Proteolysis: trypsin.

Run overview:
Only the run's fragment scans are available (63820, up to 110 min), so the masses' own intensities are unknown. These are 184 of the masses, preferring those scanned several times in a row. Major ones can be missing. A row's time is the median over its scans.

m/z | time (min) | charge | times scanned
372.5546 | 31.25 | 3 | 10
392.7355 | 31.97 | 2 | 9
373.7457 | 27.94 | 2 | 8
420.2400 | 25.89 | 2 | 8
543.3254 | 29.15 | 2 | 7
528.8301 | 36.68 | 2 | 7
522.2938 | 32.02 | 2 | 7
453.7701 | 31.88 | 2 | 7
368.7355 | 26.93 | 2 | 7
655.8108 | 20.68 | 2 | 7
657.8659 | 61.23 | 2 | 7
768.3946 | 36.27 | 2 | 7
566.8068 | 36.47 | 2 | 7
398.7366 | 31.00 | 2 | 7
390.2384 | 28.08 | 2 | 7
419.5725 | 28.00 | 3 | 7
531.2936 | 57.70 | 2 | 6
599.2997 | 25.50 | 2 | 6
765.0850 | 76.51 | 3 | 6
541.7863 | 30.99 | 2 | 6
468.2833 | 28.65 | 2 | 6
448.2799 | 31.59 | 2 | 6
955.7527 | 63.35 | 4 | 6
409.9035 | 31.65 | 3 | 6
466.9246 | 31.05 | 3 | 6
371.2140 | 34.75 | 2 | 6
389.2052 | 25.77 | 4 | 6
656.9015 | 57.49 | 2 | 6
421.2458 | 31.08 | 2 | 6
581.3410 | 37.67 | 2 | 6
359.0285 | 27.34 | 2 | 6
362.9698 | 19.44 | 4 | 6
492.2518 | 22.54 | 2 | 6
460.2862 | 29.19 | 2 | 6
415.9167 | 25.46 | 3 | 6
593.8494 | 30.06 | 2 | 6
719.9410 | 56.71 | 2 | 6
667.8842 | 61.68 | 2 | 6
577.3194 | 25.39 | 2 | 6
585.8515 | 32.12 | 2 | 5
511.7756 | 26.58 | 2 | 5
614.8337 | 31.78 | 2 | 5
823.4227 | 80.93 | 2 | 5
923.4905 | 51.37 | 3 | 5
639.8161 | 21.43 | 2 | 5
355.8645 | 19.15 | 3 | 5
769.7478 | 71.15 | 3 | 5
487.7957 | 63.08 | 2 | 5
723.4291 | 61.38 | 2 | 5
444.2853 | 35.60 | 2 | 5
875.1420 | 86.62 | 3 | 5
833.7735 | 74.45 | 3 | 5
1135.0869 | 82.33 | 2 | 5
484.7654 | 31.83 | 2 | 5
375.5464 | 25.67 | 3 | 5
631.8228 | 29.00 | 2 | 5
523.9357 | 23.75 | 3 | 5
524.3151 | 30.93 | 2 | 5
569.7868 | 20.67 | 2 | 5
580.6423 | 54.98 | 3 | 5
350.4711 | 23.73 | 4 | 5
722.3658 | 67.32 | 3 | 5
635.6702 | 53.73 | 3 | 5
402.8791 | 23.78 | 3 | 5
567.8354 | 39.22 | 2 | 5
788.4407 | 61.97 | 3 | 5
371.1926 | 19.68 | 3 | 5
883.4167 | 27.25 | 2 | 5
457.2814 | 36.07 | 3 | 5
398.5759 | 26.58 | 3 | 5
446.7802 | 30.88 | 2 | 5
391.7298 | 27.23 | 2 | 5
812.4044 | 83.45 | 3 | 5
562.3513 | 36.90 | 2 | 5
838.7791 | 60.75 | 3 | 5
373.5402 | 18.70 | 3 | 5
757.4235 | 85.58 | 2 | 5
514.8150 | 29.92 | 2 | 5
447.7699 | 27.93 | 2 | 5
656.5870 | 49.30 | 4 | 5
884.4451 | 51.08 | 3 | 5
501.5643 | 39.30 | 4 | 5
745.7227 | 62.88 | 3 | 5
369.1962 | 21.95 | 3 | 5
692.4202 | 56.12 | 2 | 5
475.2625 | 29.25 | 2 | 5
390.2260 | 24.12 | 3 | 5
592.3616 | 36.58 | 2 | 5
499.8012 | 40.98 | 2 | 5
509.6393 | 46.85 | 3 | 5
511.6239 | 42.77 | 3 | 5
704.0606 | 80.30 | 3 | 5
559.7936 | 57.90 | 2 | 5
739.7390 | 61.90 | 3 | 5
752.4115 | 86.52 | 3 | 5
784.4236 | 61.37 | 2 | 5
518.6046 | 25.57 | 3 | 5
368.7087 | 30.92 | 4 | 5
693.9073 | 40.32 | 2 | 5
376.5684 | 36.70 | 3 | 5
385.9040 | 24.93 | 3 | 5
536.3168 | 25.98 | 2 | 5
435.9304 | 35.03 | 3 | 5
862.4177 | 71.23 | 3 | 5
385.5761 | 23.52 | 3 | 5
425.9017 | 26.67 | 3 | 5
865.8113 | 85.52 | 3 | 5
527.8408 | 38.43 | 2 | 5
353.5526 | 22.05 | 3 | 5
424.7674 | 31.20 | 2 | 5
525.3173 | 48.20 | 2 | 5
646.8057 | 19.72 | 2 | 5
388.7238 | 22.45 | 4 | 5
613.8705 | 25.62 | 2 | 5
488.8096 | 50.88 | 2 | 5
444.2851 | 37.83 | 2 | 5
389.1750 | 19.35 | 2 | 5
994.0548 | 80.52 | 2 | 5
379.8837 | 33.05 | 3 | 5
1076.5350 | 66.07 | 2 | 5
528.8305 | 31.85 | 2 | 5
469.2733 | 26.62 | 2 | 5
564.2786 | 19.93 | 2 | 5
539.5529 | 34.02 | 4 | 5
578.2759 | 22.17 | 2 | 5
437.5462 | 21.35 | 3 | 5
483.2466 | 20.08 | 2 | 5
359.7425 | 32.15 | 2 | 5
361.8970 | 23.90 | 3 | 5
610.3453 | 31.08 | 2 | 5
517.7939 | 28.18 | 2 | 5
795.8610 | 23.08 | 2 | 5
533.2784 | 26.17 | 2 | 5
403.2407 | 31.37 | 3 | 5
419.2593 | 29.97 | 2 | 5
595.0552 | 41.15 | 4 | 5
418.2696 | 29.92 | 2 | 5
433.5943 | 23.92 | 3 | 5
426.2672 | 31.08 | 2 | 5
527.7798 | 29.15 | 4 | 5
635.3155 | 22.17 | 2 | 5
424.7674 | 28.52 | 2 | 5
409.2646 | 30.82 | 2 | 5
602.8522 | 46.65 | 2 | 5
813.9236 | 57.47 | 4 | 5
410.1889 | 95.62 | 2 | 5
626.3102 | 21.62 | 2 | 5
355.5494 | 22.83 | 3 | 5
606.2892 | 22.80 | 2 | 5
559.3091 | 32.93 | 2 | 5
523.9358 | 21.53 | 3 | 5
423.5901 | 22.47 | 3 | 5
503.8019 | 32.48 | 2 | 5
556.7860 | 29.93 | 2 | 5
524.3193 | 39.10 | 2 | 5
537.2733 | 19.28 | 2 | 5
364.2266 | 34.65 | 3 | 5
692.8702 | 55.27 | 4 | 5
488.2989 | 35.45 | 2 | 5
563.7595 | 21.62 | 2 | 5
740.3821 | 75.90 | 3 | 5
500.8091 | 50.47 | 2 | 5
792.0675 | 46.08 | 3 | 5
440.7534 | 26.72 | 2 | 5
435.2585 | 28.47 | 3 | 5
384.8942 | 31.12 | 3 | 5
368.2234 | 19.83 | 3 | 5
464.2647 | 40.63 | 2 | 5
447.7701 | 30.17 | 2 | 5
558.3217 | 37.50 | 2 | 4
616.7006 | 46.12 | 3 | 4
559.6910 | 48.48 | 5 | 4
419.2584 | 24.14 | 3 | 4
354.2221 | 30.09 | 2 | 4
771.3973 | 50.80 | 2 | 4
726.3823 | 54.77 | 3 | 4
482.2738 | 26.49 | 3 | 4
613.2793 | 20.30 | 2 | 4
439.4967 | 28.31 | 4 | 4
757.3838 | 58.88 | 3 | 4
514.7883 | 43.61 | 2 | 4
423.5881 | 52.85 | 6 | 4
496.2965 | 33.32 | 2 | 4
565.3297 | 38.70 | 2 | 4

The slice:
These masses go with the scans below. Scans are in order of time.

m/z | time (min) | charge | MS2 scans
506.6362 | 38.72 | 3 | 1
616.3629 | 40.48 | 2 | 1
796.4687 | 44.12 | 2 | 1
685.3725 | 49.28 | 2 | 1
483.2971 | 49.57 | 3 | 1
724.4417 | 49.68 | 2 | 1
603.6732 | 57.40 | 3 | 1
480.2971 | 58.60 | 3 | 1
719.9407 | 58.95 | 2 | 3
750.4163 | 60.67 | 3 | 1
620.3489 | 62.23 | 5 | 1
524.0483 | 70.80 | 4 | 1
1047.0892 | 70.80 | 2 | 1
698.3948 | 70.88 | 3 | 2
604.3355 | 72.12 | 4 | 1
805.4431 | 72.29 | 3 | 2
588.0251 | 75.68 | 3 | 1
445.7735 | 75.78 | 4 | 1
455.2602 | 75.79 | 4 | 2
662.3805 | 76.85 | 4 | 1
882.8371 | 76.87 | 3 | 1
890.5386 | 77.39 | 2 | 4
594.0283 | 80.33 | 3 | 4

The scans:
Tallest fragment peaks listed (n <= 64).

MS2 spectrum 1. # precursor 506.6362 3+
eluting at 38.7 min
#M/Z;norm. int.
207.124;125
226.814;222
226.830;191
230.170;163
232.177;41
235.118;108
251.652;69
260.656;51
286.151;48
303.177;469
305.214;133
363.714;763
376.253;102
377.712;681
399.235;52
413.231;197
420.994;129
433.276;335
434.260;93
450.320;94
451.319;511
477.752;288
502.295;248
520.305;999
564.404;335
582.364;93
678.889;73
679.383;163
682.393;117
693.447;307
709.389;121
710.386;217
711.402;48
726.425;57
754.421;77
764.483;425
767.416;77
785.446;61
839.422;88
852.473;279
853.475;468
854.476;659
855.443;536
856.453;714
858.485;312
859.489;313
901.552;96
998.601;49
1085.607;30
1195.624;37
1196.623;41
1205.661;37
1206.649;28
Shortlist:
1) [TMTpro]-QSPHAELK[TMTpro] [99%]
Ion assignments: 520.31 -> b2, 377.71 -> b4(2+), 451.32 -> y1, 764.48 -> y4, 433.28 -> b1, 564.40 -> y2, 693.45 -> y3, 477.75 -> b6(2+), 502.30 -> b2-H2O, 413.23 -> b5(2+), 305.21 -> whole tag, 754.42 -> b4, 726.43 -> a4, 998.60 -> y6

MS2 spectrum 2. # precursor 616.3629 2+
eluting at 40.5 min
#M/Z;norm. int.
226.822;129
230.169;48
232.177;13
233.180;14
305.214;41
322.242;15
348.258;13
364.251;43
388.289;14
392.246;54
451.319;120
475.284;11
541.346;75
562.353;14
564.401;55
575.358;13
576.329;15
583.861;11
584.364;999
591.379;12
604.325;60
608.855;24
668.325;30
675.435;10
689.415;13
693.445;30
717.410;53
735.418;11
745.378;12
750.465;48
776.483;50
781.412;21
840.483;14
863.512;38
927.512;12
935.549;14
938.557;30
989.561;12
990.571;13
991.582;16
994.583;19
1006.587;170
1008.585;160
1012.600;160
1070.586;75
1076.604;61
Shortlist:
1) [Acetyl]-SNVPVELK[TMTpro] [30%]
2) something unlisted [70%]
Ion assignments: 451.32 -> y1, 564.40 -> y2, 305.21 -> whole tag, 693.45 -> y3, 668.33 -> b6, 781.41 -> b7, 675.44 -> y3-H2O

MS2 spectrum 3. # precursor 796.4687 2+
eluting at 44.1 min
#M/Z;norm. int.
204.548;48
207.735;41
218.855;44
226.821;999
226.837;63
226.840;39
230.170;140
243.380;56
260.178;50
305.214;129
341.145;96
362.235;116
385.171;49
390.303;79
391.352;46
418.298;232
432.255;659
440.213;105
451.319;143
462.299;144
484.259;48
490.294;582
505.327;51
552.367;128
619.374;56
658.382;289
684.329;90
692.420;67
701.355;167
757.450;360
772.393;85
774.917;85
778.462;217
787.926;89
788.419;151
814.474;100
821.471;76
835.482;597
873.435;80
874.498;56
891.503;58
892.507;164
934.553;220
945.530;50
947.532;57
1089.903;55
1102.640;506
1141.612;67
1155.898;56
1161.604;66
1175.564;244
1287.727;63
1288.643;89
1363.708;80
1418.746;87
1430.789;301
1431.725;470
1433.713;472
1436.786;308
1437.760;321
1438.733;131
Shortlist:
1) [TMTpro]-GQPAVGPETK[TMTpro] [99%]
Ion assignments: 835.48 -> y5, 490.29 -> b2, 1102.64 -> y8, 757.45 -> b5, 658.38 -> b4, 934.55 -> y6, 778.46 -> y4, 462.30 -> a2, 451.32 -> y1, 305.21 -> whole tag, 552.37 -> y2, 362.24 -> b1, 814.47 -> b6, 1141.61 -> b9, 385.17 -> int(GPET)
Probably co-isolated: [TMTpro]-LSNTTAPGDAVSR, 2+, precursor 796.93. Ions: 432.26 -> y4, 505.33 -> b2, 619.37 -> b3, 701.36 -> y7, 772.39 -> y8, 821.47 -> b5, 892.51 -> b6, 1161.60 -> b9, 1175.56 -> y12, 1418.75 -> b12

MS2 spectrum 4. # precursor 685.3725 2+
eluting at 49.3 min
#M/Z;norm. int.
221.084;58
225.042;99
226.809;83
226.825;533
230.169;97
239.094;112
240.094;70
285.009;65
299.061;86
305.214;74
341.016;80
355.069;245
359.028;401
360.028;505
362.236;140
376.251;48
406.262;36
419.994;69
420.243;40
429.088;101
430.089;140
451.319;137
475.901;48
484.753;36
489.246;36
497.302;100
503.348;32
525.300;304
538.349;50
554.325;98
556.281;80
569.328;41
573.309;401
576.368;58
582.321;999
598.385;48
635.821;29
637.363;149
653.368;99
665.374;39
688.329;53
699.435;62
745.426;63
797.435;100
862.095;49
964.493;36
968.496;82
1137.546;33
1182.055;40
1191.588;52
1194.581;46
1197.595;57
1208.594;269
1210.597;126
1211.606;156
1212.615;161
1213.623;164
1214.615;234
Shortlist:
1) [TMTpro]-TYLDNGINR [90%]
Ion assignments: 573.31 -> y5, 797.44 -> b4, 968.50 -> b6, 556.28 -> y5-NH3, 305.21 -> whole tag, 688.33 -> y6, 569.33 -> b2, 964.49 -> y8, 406.26 -> b1

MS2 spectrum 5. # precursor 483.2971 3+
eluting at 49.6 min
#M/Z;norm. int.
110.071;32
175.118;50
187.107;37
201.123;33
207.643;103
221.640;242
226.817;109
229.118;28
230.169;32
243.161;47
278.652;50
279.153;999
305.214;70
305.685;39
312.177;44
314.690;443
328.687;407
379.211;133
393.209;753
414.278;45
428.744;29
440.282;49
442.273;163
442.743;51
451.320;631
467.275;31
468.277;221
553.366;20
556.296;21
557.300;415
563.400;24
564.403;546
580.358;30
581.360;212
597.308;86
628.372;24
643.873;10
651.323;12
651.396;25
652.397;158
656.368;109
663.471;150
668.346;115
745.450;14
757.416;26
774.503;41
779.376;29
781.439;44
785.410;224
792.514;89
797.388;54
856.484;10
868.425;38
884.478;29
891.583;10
Shortlist:
1) [TMTpro]-HDVEVLK[TMTpro] [99%]
Ion assignments: 279.15 -> b2(2+), 393.21 -> b4(2+), 451.32 -> y1, 564.40 -> y2, 557.30 -> b2, 328.69 -> b3(2+), 221.64 -> b1(2+), 785.41 -> b4, 442.27 -> b1, 663.47 -> y3, 656.37 -> b3, 792.51 -> y4, 305.21 -> whole tag, 442.74 -> b5(2+), 414.28 -> a1, 774.50 -> y4-H2O, 201.12 -> int(VE-CO), 110.07 -> imm. H, 884.48 -> b5, 229.12 -> int(VE), 757.42 -> a4, 628.37 -> a3, 891.58 -> y5, 856.48 -> a5
Probably co-isolated: [TMTpro]-YLAEADGIHR, 3+, precursor 483.60. Ions: 175.12 -> y1, 312.18 -> y2, 581.36 -> b2, 597.31 -> y5, 652.40 -> b3, 668.35 -> y6, 781.44 -> b4, 797.39 -> y7, 868.43 -> y8

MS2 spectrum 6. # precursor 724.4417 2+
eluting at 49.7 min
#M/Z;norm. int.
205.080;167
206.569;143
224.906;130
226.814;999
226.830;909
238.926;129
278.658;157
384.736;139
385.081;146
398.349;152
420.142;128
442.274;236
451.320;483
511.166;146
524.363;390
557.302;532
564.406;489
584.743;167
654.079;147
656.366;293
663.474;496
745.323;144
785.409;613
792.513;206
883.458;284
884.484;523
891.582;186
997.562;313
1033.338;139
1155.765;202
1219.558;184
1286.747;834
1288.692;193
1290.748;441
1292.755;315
The same neutral mass as scan 5, in a different charge state and at about the same time. Recurring here: that scan's b3, b4, b5, y1, y2, y3, y4 and y5.
Shortlist:
1) [TMTpro]-HDVEVLK[TMTpro] [99%]
Ion assignments: 785.41 -> b4, 557.30 -> b2, 884.48 -> b5, 663.47 -> y3, 564.41 -> y2, 451.32 -> y1, 997.56 -> b6, 656.37 -> b3, 442.27 -> b1, 792.51 -> y4, 891.58 -> y5

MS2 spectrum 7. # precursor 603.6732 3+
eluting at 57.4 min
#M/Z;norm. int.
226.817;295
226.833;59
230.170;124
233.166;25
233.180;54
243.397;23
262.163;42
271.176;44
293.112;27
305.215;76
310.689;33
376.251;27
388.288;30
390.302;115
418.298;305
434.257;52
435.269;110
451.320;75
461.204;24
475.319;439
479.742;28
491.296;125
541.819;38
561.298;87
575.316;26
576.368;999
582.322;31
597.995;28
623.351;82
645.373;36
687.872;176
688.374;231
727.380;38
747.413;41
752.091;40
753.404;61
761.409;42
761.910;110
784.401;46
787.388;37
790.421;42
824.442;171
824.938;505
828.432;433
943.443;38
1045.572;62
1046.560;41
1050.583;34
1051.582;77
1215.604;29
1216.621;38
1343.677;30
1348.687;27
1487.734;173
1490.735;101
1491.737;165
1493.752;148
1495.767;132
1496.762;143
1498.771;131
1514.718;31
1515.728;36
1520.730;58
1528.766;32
Shortlist:
1) [TMTpro]-EK[TMTpro]DTYEFIR [99%]
Ion assignments: 828.43 -> y6, 688.37 -> y8(2+), 687.87 -> b6(2+), 491.30 -> b3(2+), 435.27 -> y3, 623.35 -> b5(2+), 305.22 -> whole tag, 434.26 -> b1, 271.18 -> y2-NH3, 761.41 -> b7(2+), 727.38 -> y5, 943.44 -> y7, 541.82 -> b4(2+), 598.00 -> parent-NH3(3+)

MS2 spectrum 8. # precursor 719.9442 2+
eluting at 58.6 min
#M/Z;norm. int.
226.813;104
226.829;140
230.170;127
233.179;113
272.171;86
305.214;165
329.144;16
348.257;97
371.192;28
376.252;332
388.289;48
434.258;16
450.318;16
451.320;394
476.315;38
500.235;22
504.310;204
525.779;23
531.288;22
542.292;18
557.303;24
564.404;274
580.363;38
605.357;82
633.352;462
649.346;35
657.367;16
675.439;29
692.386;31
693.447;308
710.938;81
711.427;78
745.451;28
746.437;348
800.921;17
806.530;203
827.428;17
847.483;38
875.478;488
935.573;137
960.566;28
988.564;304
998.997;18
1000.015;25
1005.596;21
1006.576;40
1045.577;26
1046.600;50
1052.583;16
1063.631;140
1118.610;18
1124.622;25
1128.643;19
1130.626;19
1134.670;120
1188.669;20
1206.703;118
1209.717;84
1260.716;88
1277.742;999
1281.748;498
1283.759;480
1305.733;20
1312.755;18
Shortlist:
1) [TMTpro]-AQEIELK[TMTpro] [99%]
Ion assignments: 875.48 -> b5, 633.35 -> b3, 451.32 -> y1, 746.44 -> b4, 376.25 -> b1, 693.45 -> y3, 988.56 -> b6, 564.40 -> y2, 504.31 -> b2, 806.53 -> y4, 305.21 -> whole tag, 1063.63 -> y6, 935.57 -> y5, 348.26 -> a1, 605.36 -> a3, 710.94 -> parent-H2O(2+), 711.43 -> parent-NH3(2+), 1046.60 -> y6-NH3, 847.48 -> a5, 476.32 -> a2, 675.44 -> y3-H2O, 371.19 -> int(QEI), 960.57 -> a6, 500.24 -> int(QEIE)

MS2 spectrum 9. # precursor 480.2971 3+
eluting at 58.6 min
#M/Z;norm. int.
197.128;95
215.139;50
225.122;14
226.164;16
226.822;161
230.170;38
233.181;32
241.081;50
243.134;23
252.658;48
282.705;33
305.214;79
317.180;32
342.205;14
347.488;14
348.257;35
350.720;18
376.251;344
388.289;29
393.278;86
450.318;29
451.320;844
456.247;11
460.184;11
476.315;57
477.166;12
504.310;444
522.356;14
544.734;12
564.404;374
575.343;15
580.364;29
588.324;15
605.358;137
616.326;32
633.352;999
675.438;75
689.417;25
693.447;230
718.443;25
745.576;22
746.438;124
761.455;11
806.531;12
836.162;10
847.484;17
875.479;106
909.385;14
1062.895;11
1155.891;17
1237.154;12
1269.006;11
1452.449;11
Same neutral mass as scan 8, at another charge and at about the same time. Recurring here: that scan's b2, b3, b4, b5, y1, y2, y3 and y4.
Shortlist:
1) [TMTpro]-AQEIELK[TMTpro] [99%]
Ion assignments: 633.35 -> b3, 451.32 -> y1, 504.31 -> b2, 564.40 -> y2, 376.25 -> b1, 693.45 -> y3, 605.36 -> a3, 746.44 -> b4, 875.48 -> b5, 305.21 -> whole tag, 675.44 -> y3-H2O, 476.32 -> a2, 215.14 -> int(EI-CO), 348.26 -> a1, 282.71 -> y2(2+), 616.33 -> b3-NH3, 718.44 -> a4, 243.13 -> int(EI), 847.48 -> a5, 226.16 -> y1(2+), 225.12 -> int(EI-H2O), 806.53 -> y4

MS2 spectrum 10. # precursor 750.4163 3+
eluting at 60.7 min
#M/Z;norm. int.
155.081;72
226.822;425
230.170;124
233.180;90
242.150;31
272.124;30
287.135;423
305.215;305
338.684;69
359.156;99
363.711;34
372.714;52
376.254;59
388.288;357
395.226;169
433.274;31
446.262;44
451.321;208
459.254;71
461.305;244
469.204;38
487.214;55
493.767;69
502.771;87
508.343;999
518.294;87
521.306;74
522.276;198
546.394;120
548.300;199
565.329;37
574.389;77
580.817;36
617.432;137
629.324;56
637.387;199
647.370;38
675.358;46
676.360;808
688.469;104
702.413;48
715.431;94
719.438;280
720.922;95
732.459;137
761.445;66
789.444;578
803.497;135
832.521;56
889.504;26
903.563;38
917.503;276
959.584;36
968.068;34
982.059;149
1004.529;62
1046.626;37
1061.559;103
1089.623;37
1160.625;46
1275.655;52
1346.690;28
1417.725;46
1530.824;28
Shortlist:
1) [TMTpro]-AGDQIQSGVDAAIK[TMTpro]PGN [99%]
Ion assignments: 676.36 -> b4, 789.44 -> b5, 287.14 -> y3, 305.22 -> whole tag, 719.44 -> y4, 917.50 -> b6, 548.30 -> b3, 982.06 -> b14(2+), 617.43 -> int(AIK[TMTpro]), 688.47 -> int(AAIK[TMTpro]), 1061.56 -> b8, 359.16 -> int(SGVD), 761.45 -> a5, 1004.53 -> b7, 376.25 -> b1, 832.52 -> y5, 1275.66 -> b10, 702.41 -> y4-NH3, 1160.63 -> b9, 1417.73 -> b12, 903.56 -> y6, 1089.62 -> y8, 433.27 -> b2, 272.12 -> int(GVD), 1346.69 -> b11, 1530.82 -> b13, 889.50 -> a6

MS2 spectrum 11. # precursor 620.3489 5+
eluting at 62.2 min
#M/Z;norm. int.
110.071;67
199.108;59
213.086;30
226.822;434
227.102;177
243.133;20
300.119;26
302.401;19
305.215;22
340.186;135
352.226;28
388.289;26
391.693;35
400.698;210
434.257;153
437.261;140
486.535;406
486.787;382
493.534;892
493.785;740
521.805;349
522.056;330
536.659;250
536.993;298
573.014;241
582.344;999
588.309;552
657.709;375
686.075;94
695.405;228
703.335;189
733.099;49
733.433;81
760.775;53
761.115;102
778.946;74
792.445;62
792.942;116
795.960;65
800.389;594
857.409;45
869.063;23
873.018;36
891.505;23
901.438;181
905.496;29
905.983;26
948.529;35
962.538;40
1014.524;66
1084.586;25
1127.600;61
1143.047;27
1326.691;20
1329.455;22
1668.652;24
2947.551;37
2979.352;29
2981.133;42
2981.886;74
Shortlist:
1) [TMTpro]-ELRELETK[TMTpro]HPELITPDSPTQR [99%]
Ion assignments: 582.34 -> b9(3+), 800.39 -> y7, 588.31 -> y5, 657.71 -> b11(3+), 536.99 -> b8(3+) iso1, 536.66 -> b8(3+), 695.41 -> b12(3+), 400.70 -> y7(2+), 703.34 -> y6, 901.44 -> y8, 227.10 -> int(PE), 434.26 -> b1, 340.19 -> int(PEL), 733.43 -> b13(3+) iso1, 110.07 -> imm. H, 1014.52 -> y9, 1127.60 -> y10, 199.11 -> int(TP), 733.10 -> b13(3+), 873.02 -> b9(2+), 391.69 -> y7-H2O(2+), 213.09 -> int(PD), 352.23 -> b3(2+), 300.12 -> int(PDS), 305.22 -> whole tag, 243.13 -> int(EL)

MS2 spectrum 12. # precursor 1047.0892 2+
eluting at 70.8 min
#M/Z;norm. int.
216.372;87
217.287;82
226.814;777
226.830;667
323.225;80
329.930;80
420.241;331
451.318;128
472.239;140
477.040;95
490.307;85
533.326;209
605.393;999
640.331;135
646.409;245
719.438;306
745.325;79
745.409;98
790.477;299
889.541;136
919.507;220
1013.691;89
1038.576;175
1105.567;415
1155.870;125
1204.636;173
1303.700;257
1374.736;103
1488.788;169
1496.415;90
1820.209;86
Shortlist:
1) [TMTpro]-DILSADADVVANPGK[TMTpro] [99%]
Ion assignments: 605.39 -> y3, 1105.57 -> b8, 420.24 -> b1, 719.44 -> y4, 790.48 -> y5, 1303.70 -> b10, 646.41 -> b3, 919.51 -> b6, 533.33 -> b2, 1038.58 -> parent-NH3(2+), 1204.64 -> b9, 1488.79 -> b12, 889.54 -> y6, 451.32 -> y1, 1374.74 -> b11

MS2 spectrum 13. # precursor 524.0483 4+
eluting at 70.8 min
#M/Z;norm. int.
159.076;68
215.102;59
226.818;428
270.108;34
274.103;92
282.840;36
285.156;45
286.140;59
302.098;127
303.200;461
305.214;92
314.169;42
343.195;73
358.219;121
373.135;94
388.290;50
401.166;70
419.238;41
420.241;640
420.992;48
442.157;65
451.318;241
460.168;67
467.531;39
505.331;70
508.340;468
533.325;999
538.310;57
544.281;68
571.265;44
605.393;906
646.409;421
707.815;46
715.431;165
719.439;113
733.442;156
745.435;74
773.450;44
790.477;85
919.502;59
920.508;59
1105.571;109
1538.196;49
The same neutral mass as scan 12, in a different charge state and at about the same time. Shared peaks include scan 12's b2, b3, b6, b8, y1, y3, y4 and y5.
Shortlist:
1) [TMTpro]-DILSADADVVANPGK[TMTpro] [99%]
Ion assignments: 533.33 -> b2, 605.39 -> y3, 420.24 -> b1, 508.34 -> y2, 303.20 -> y3(2+), 646.41 -> b3, 451.32 -> y1, 715.43 -> b4-H2O, 733.44 -> b4, 302.10 -> int(DAD), 719.44 -> y4, 1105.57 -> b8, 373.14 -> int(ADAD), 274.10 -> int(SAD), 305.21 -> whole tag, 790.48 -> y5, 401.17 -> int(DADV), 505.33 -> a2, 159.08 -> int(SA), 920.51 -> b6 iso1, 215.10 -> int(DV), 919.50 -> b6, 286.14 -> int(ADV), 285.16 -> int(VAN), 773.45 -> y5-NH3, 314.17 -> int(DVV), 419.24 -> y14(4+)

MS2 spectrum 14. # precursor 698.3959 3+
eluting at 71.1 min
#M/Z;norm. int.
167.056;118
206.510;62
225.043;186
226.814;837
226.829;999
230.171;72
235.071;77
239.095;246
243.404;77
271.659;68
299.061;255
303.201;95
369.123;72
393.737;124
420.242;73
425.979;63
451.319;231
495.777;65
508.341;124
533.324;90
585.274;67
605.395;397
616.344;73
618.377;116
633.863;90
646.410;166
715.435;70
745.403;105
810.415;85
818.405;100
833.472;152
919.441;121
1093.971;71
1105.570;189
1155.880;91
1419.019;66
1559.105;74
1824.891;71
The same neutral mass as scan 13, in a different charge state and at about the same time. Shared peaks include that scan's b1, b2, b3, b8, y1, y2, y3 and y3(2+).
Shortlist:
1) [TMTpro]-DILSADADVVANPGK[TMTpro] [99%]
Ion assignments: 605.40 -> y3, 451.32 -> y1, 1105.57 -> b8, 646.41 -> b3, 508.34 -> y2, 303.20 -> y3(2+), 533.32 -> b2, 420.24 -> b1, 715.44 -> b4-H2O
Probably co-isolated: [TMTpro]-ELAASGVMLTSDENVVR, 3+, precursor 699.04. Ions: 616.34 -> y5, 618.38 -> b3, 818.41 -> y7, 833.47 -> b6

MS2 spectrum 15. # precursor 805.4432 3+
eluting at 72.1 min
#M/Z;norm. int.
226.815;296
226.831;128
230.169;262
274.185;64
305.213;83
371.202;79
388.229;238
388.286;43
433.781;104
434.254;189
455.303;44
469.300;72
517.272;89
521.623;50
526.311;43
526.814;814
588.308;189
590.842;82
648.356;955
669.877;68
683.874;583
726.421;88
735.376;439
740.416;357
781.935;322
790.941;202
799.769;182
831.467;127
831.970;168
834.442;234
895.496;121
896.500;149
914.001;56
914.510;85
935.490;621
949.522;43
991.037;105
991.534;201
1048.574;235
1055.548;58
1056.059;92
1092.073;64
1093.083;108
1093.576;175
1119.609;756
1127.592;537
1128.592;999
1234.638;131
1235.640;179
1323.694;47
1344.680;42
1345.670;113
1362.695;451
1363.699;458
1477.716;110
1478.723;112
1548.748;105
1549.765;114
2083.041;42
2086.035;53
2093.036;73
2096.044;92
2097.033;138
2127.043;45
Shortlist:
1) [TMTpro]-EK[TMTpro]ADQDAITVFAENVR [99%]
Ion assignments: 648.36 -> b6(2+), 526.81 -> b4(2+), 1119.61 -> y10, 935.49 -> y8, 683.87 -> b7(2+), 1363.70 -> y12 iso1, 1362.70 -> y12, 735.38 -> y6, 740.42 -> b8(2+), 781.94 -> b9-H2O(2+), 388.23 -> y3, 1048.57 -> y9, 834.44 -> y7, 790.94 -> b9(2+), 991.53 -> y15(2+) iso1, 588.31 -> y5, 434.25 -> b1, 799.77 -> parent-NH3(3+), 1235.64 -> y11 iso1, 831.97 -> b10-H2O(2+) iso1, 1234.64 -> y11, 831.47 -> b10-H2O(2+), 1345.67 -> y12-NH3, 1478.72 -> y13 iso1, 1477.72 -> y13, 1548.75 -> y14, 991.04 -> y15(2+), 433.78 -> b2(2+), 517.27 -> y4, 914.51 -> b11(2+) iso1, 305.21 -> whole tag, 590.84 -> b5(2+), 371.20 -> y3-NH3, 469.30 -> b3(2+), 274.19 -> y2, 914.00 -> b11(2+), 949.52 -> b12(2+), 1344.68 -> y12-H2O

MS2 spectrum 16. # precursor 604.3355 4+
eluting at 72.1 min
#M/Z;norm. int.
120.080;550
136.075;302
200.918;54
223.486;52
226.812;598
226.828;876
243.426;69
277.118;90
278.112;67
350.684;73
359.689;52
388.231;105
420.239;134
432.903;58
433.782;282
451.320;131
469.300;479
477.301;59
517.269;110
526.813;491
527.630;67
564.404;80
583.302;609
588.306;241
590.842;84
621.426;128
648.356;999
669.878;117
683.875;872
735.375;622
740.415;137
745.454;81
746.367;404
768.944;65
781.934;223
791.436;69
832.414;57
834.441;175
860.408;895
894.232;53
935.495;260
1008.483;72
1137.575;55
Same neutral mass as scan 15, in a different charge state and at about the same time. The peaks in common include scan 15's b7(2+), b8(2+), y3, y4, y5, y6, y7 and y8.
Shortlist:
1) [TMTpro]-EK[TMTpro]ADQDAITVFAENVR [98%]
Ion assignments: 648.36 -> b6(2+), 683.88 -> b7(2+), 735.38 -> y6, 120.08 -> imm. F, 526.81 -> b4(2+), 469.30 -> b3(2+), 433.78 -> b2(2+), 935.50 -> y8, 588.31 -> y5, 781.93 -> b9-H2O(2+), 834.44 -> y7, 740.42 -> b8(2+), 517.27 -> y4, 388.23 -> y3, 590.84 -> b5(2+)

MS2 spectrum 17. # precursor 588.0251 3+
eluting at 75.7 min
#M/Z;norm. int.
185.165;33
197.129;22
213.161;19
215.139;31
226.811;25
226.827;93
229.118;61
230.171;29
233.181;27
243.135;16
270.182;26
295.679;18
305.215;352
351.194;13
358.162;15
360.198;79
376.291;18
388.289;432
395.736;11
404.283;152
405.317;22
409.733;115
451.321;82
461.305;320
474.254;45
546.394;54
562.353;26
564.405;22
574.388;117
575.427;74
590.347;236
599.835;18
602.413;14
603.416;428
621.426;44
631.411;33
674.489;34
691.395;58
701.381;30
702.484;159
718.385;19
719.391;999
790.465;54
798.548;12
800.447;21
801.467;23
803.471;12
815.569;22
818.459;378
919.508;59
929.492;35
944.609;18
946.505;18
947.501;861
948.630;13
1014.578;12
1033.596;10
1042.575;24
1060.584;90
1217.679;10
Shortlist: none found

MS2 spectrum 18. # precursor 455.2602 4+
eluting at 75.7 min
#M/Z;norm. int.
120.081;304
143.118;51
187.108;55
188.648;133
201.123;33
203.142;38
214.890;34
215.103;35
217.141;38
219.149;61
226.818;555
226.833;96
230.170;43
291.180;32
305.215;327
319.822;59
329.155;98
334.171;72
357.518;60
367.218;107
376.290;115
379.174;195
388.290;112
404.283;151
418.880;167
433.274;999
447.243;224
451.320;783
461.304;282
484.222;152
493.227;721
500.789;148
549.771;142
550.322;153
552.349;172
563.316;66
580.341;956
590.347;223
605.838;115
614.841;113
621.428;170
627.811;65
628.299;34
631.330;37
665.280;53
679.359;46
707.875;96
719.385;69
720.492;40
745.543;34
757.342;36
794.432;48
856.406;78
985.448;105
Shortlist:
1) [TMTpro]-VGEEVEIVGIK[TMTpro] with a calcium ion in place of two protons (+37.947 Da); the site is not settled [90%]
Ion assignments: 451.32 -> y1, 305.22 -> whole tag, 461.30 -> b2, 590.35 -> b3, 621.43 -> y3, 404.28 -> b1, 605.84 -> y8-H2O(2+), 376.29 -> a1, 614.84 -> y8(2+), 985.45 -> b6, 707.88 -> y10(2+), 856.41 -> b5, 679.36 -> y9(2+), 720.49 -> y4, 757.34 -> b4

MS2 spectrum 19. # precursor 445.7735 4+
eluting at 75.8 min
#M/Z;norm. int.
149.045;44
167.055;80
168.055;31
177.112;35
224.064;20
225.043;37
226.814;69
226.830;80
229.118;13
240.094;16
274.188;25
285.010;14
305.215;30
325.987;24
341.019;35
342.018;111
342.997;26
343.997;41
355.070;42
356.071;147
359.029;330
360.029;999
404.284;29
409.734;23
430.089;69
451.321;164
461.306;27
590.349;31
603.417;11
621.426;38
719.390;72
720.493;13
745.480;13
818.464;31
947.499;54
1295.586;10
Against scan 18, the neutral mass is about 37.95 Da lighter. Shared peaks include scan 18's b1, b2, b3, y1, y3 and y4. Shifted by that mass: that scan's b4 to 719.39, b5 to 818.46, b6 to 947.50.
Shortlist:
1) [TMTpro]-VGEEVEIVGIK[TMTpro] [99%]
Ion assignments: 451.32 -> y1, 719.39 -> b4, 947.50 -> b6, 621.43 -> y3, 818.46 -> b5, 590.35 -> b3, 305.22 -> whole tag, 404.28 -> b1, 461.31 -> b2, 720.49 -> y4, 603.42 -> y3-H2O

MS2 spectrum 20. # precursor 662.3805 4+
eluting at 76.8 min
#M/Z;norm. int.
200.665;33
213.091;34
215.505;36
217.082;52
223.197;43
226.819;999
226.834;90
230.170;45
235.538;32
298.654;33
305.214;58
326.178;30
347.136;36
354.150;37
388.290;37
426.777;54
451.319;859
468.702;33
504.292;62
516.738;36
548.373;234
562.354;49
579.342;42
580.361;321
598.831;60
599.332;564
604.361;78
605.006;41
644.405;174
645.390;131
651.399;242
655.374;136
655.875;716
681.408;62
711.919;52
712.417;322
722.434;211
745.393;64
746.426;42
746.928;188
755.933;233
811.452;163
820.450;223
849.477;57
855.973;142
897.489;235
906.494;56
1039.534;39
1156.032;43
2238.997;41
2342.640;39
Shortlist:
1) [TMTpro]-K[TMTpro]DTEDIISEATLAAEK[TMTpro] [99%]
Ion assignments: 451.32 -> y1, 655.88 -> b6(2+), 599.33 -> b5(2+), 712.42 -> b7(2+), 580.36 -> y2, 651.40 -> y3, 897.49 -> b11-H2O(2+), 755.93 -> b8(2+), 820.45 -> b9(2+), 722.43 -> y4, 746.93 -> b8-H2O(2+), 811.45 -> b9-H2O(2+), 855.97 -> b10(2+), 305.21 -> whole tag, 906.49 -> b11(2+), 426.78 -> b2(2+), 217.08 -> int(DT), 562.35 -> y2-H2O

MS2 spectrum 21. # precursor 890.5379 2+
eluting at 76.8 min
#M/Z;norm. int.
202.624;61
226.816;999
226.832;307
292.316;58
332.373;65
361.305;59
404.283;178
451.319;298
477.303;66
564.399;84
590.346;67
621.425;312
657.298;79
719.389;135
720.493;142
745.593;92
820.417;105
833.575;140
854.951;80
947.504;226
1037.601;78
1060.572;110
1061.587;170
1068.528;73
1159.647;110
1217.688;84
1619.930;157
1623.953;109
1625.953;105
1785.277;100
Same neutral mass as scan 19, at another charge. Recurring here: that scan's b1, b3, b4, b6, y1, y3 and y4.
Shortlist:
1) [TMTpro]-VGEEVEIVGIK[TMTpro] [99%]
Ion assignments: 621.43 -> y3, 451.32 -> y1, 947.50 -> b6, 404.28 -> b1, 720.49 -> y4, 833.58 -> y5, 719.39 -> b4, 1060.57 -> b7, 1159.65 -> b8, 564.40 -> y2, 590.35 -> b3

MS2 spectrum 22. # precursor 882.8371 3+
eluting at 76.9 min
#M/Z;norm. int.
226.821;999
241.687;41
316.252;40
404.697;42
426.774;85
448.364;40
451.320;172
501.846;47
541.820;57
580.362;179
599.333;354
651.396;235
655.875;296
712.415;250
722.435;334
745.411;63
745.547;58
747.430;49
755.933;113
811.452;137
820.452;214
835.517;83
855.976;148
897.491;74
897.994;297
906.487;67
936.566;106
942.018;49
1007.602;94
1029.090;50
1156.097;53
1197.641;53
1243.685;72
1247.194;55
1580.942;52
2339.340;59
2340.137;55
Same neutral mass as scan 20, at another charge and at about the same time. Recurring here: that scan's b8(2+), b9(2+), b10(2+), b11(2+), y1, y2, y3 and y4.
Shortlist:
1) [TMTpro]-K[TMTpro]DTEDIISEATLAAEK[TMTpro] [99%]
Ion assignments: 599.33 -> b5(2+), 722.44 -> y4, 897.99 -> y14(2+), 655.88 -> b6(2+), 712.42 -> b7(2+), 651.40 -> y3, 820.45 -> b9(2+), 580.36 -> y2, 451.32 -> y1, 855.98 -> b10(2+), 811.45 -> b9-H2O(2+), 755.93 -> b8(2+), 936.57 -> y6, 1007.60 -> y7, 426.77 -> b2(2+), 835.52 -> y5, 897.49 -> b11-H2O(2+), 906.49 -> b11(2+), 541.82 -> b4(2+)

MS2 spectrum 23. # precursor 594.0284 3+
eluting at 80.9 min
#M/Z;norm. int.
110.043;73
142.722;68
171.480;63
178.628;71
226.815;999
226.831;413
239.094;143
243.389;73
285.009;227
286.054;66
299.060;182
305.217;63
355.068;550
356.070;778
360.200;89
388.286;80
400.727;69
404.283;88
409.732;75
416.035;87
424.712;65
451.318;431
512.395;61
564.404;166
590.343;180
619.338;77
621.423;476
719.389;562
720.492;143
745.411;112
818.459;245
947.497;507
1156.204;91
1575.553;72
The same neutral mass as scan 19, in a different charge state, but 5 min later. Shared peaks include scan 19's b1, b3, b4, b5, b6, y1, y3 and y4.
Shortlist:
1) [TMTpro]-VGEEVEIVGIK[TMTpro] [99%]
Ion assignments: 719.39 -> b4, 947.50 -> b6, 621.42 -> y3, 451.32 -> y1, 818.46 -> b5, 590.34 -> b3, 564.40 -> y2, 720.49 -> y4, 404.28 -> b1

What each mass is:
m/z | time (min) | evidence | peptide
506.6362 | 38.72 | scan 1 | [TMTpro]-QSPHAELK[TMTpro]
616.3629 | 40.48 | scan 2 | [Acetyl]-SNVPVELK[TMTpro] (only a guess)
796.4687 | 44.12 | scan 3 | [TMTpro]-GQPAVGPETK[TMTpro]
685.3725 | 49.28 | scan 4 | [TMTpro]-TYLDNGINR
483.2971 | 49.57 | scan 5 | [TMTpro]-HDVEVLK[TMTpro]
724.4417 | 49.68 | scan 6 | [TMTpro]-HDVEVLK[TMTpro]
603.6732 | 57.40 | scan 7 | [TMTpro]-EK[TMTpro]DTYEFIR
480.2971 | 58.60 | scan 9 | [TMTpro]-AQEIELK[TMTpro]
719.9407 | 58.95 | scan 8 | [TMTpro]-AQEIELK[TMTpro]
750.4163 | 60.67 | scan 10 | [TMTpro]-AGDQIQSGVDAAIK[TMTpro]PGN
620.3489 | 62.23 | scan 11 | [TMTpro]-ELRELETK[TMTpro]HPELITPDSPTQR
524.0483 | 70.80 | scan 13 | [TMTpro]-DILSADADVVANPGK[TMTpro]
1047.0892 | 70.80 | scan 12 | [TMTpro]-DILSADADVVANPGK[TMTpro]
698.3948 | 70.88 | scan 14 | [TMTpro]-DILSADADVVANPGK[TMTpro]
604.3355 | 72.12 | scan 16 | [TMTpro]-EK[TMTpro]ADQDAITVFAENVR
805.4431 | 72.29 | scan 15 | [TMTpro]-EK[TMTpro]ADQDAITVFAENVR
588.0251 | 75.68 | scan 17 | unknown
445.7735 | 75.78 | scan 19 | [TMTpro]-VGEEVEIVGIK[TMTpro]
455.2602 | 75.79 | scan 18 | [TMTpro]-VGEEVEIVGIK[TMTpro] with a calcium ion in place of two protons (+37.947 Da) (unlocalised)
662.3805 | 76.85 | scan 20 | [TMTpro]-K[TMTpro]DTEDIISEATLAAEK[TMTpro]
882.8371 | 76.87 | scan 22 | [TMTpro]-K[TMTpro]DTEDIISEATLAAEK[TMTpro]
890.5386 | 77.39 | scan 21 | [TMTpro]-VGEEVEIVGIK[TMTpro]
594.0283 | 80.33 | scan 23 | [TMTpro]-VGEEVEIVGIK[TMTpro]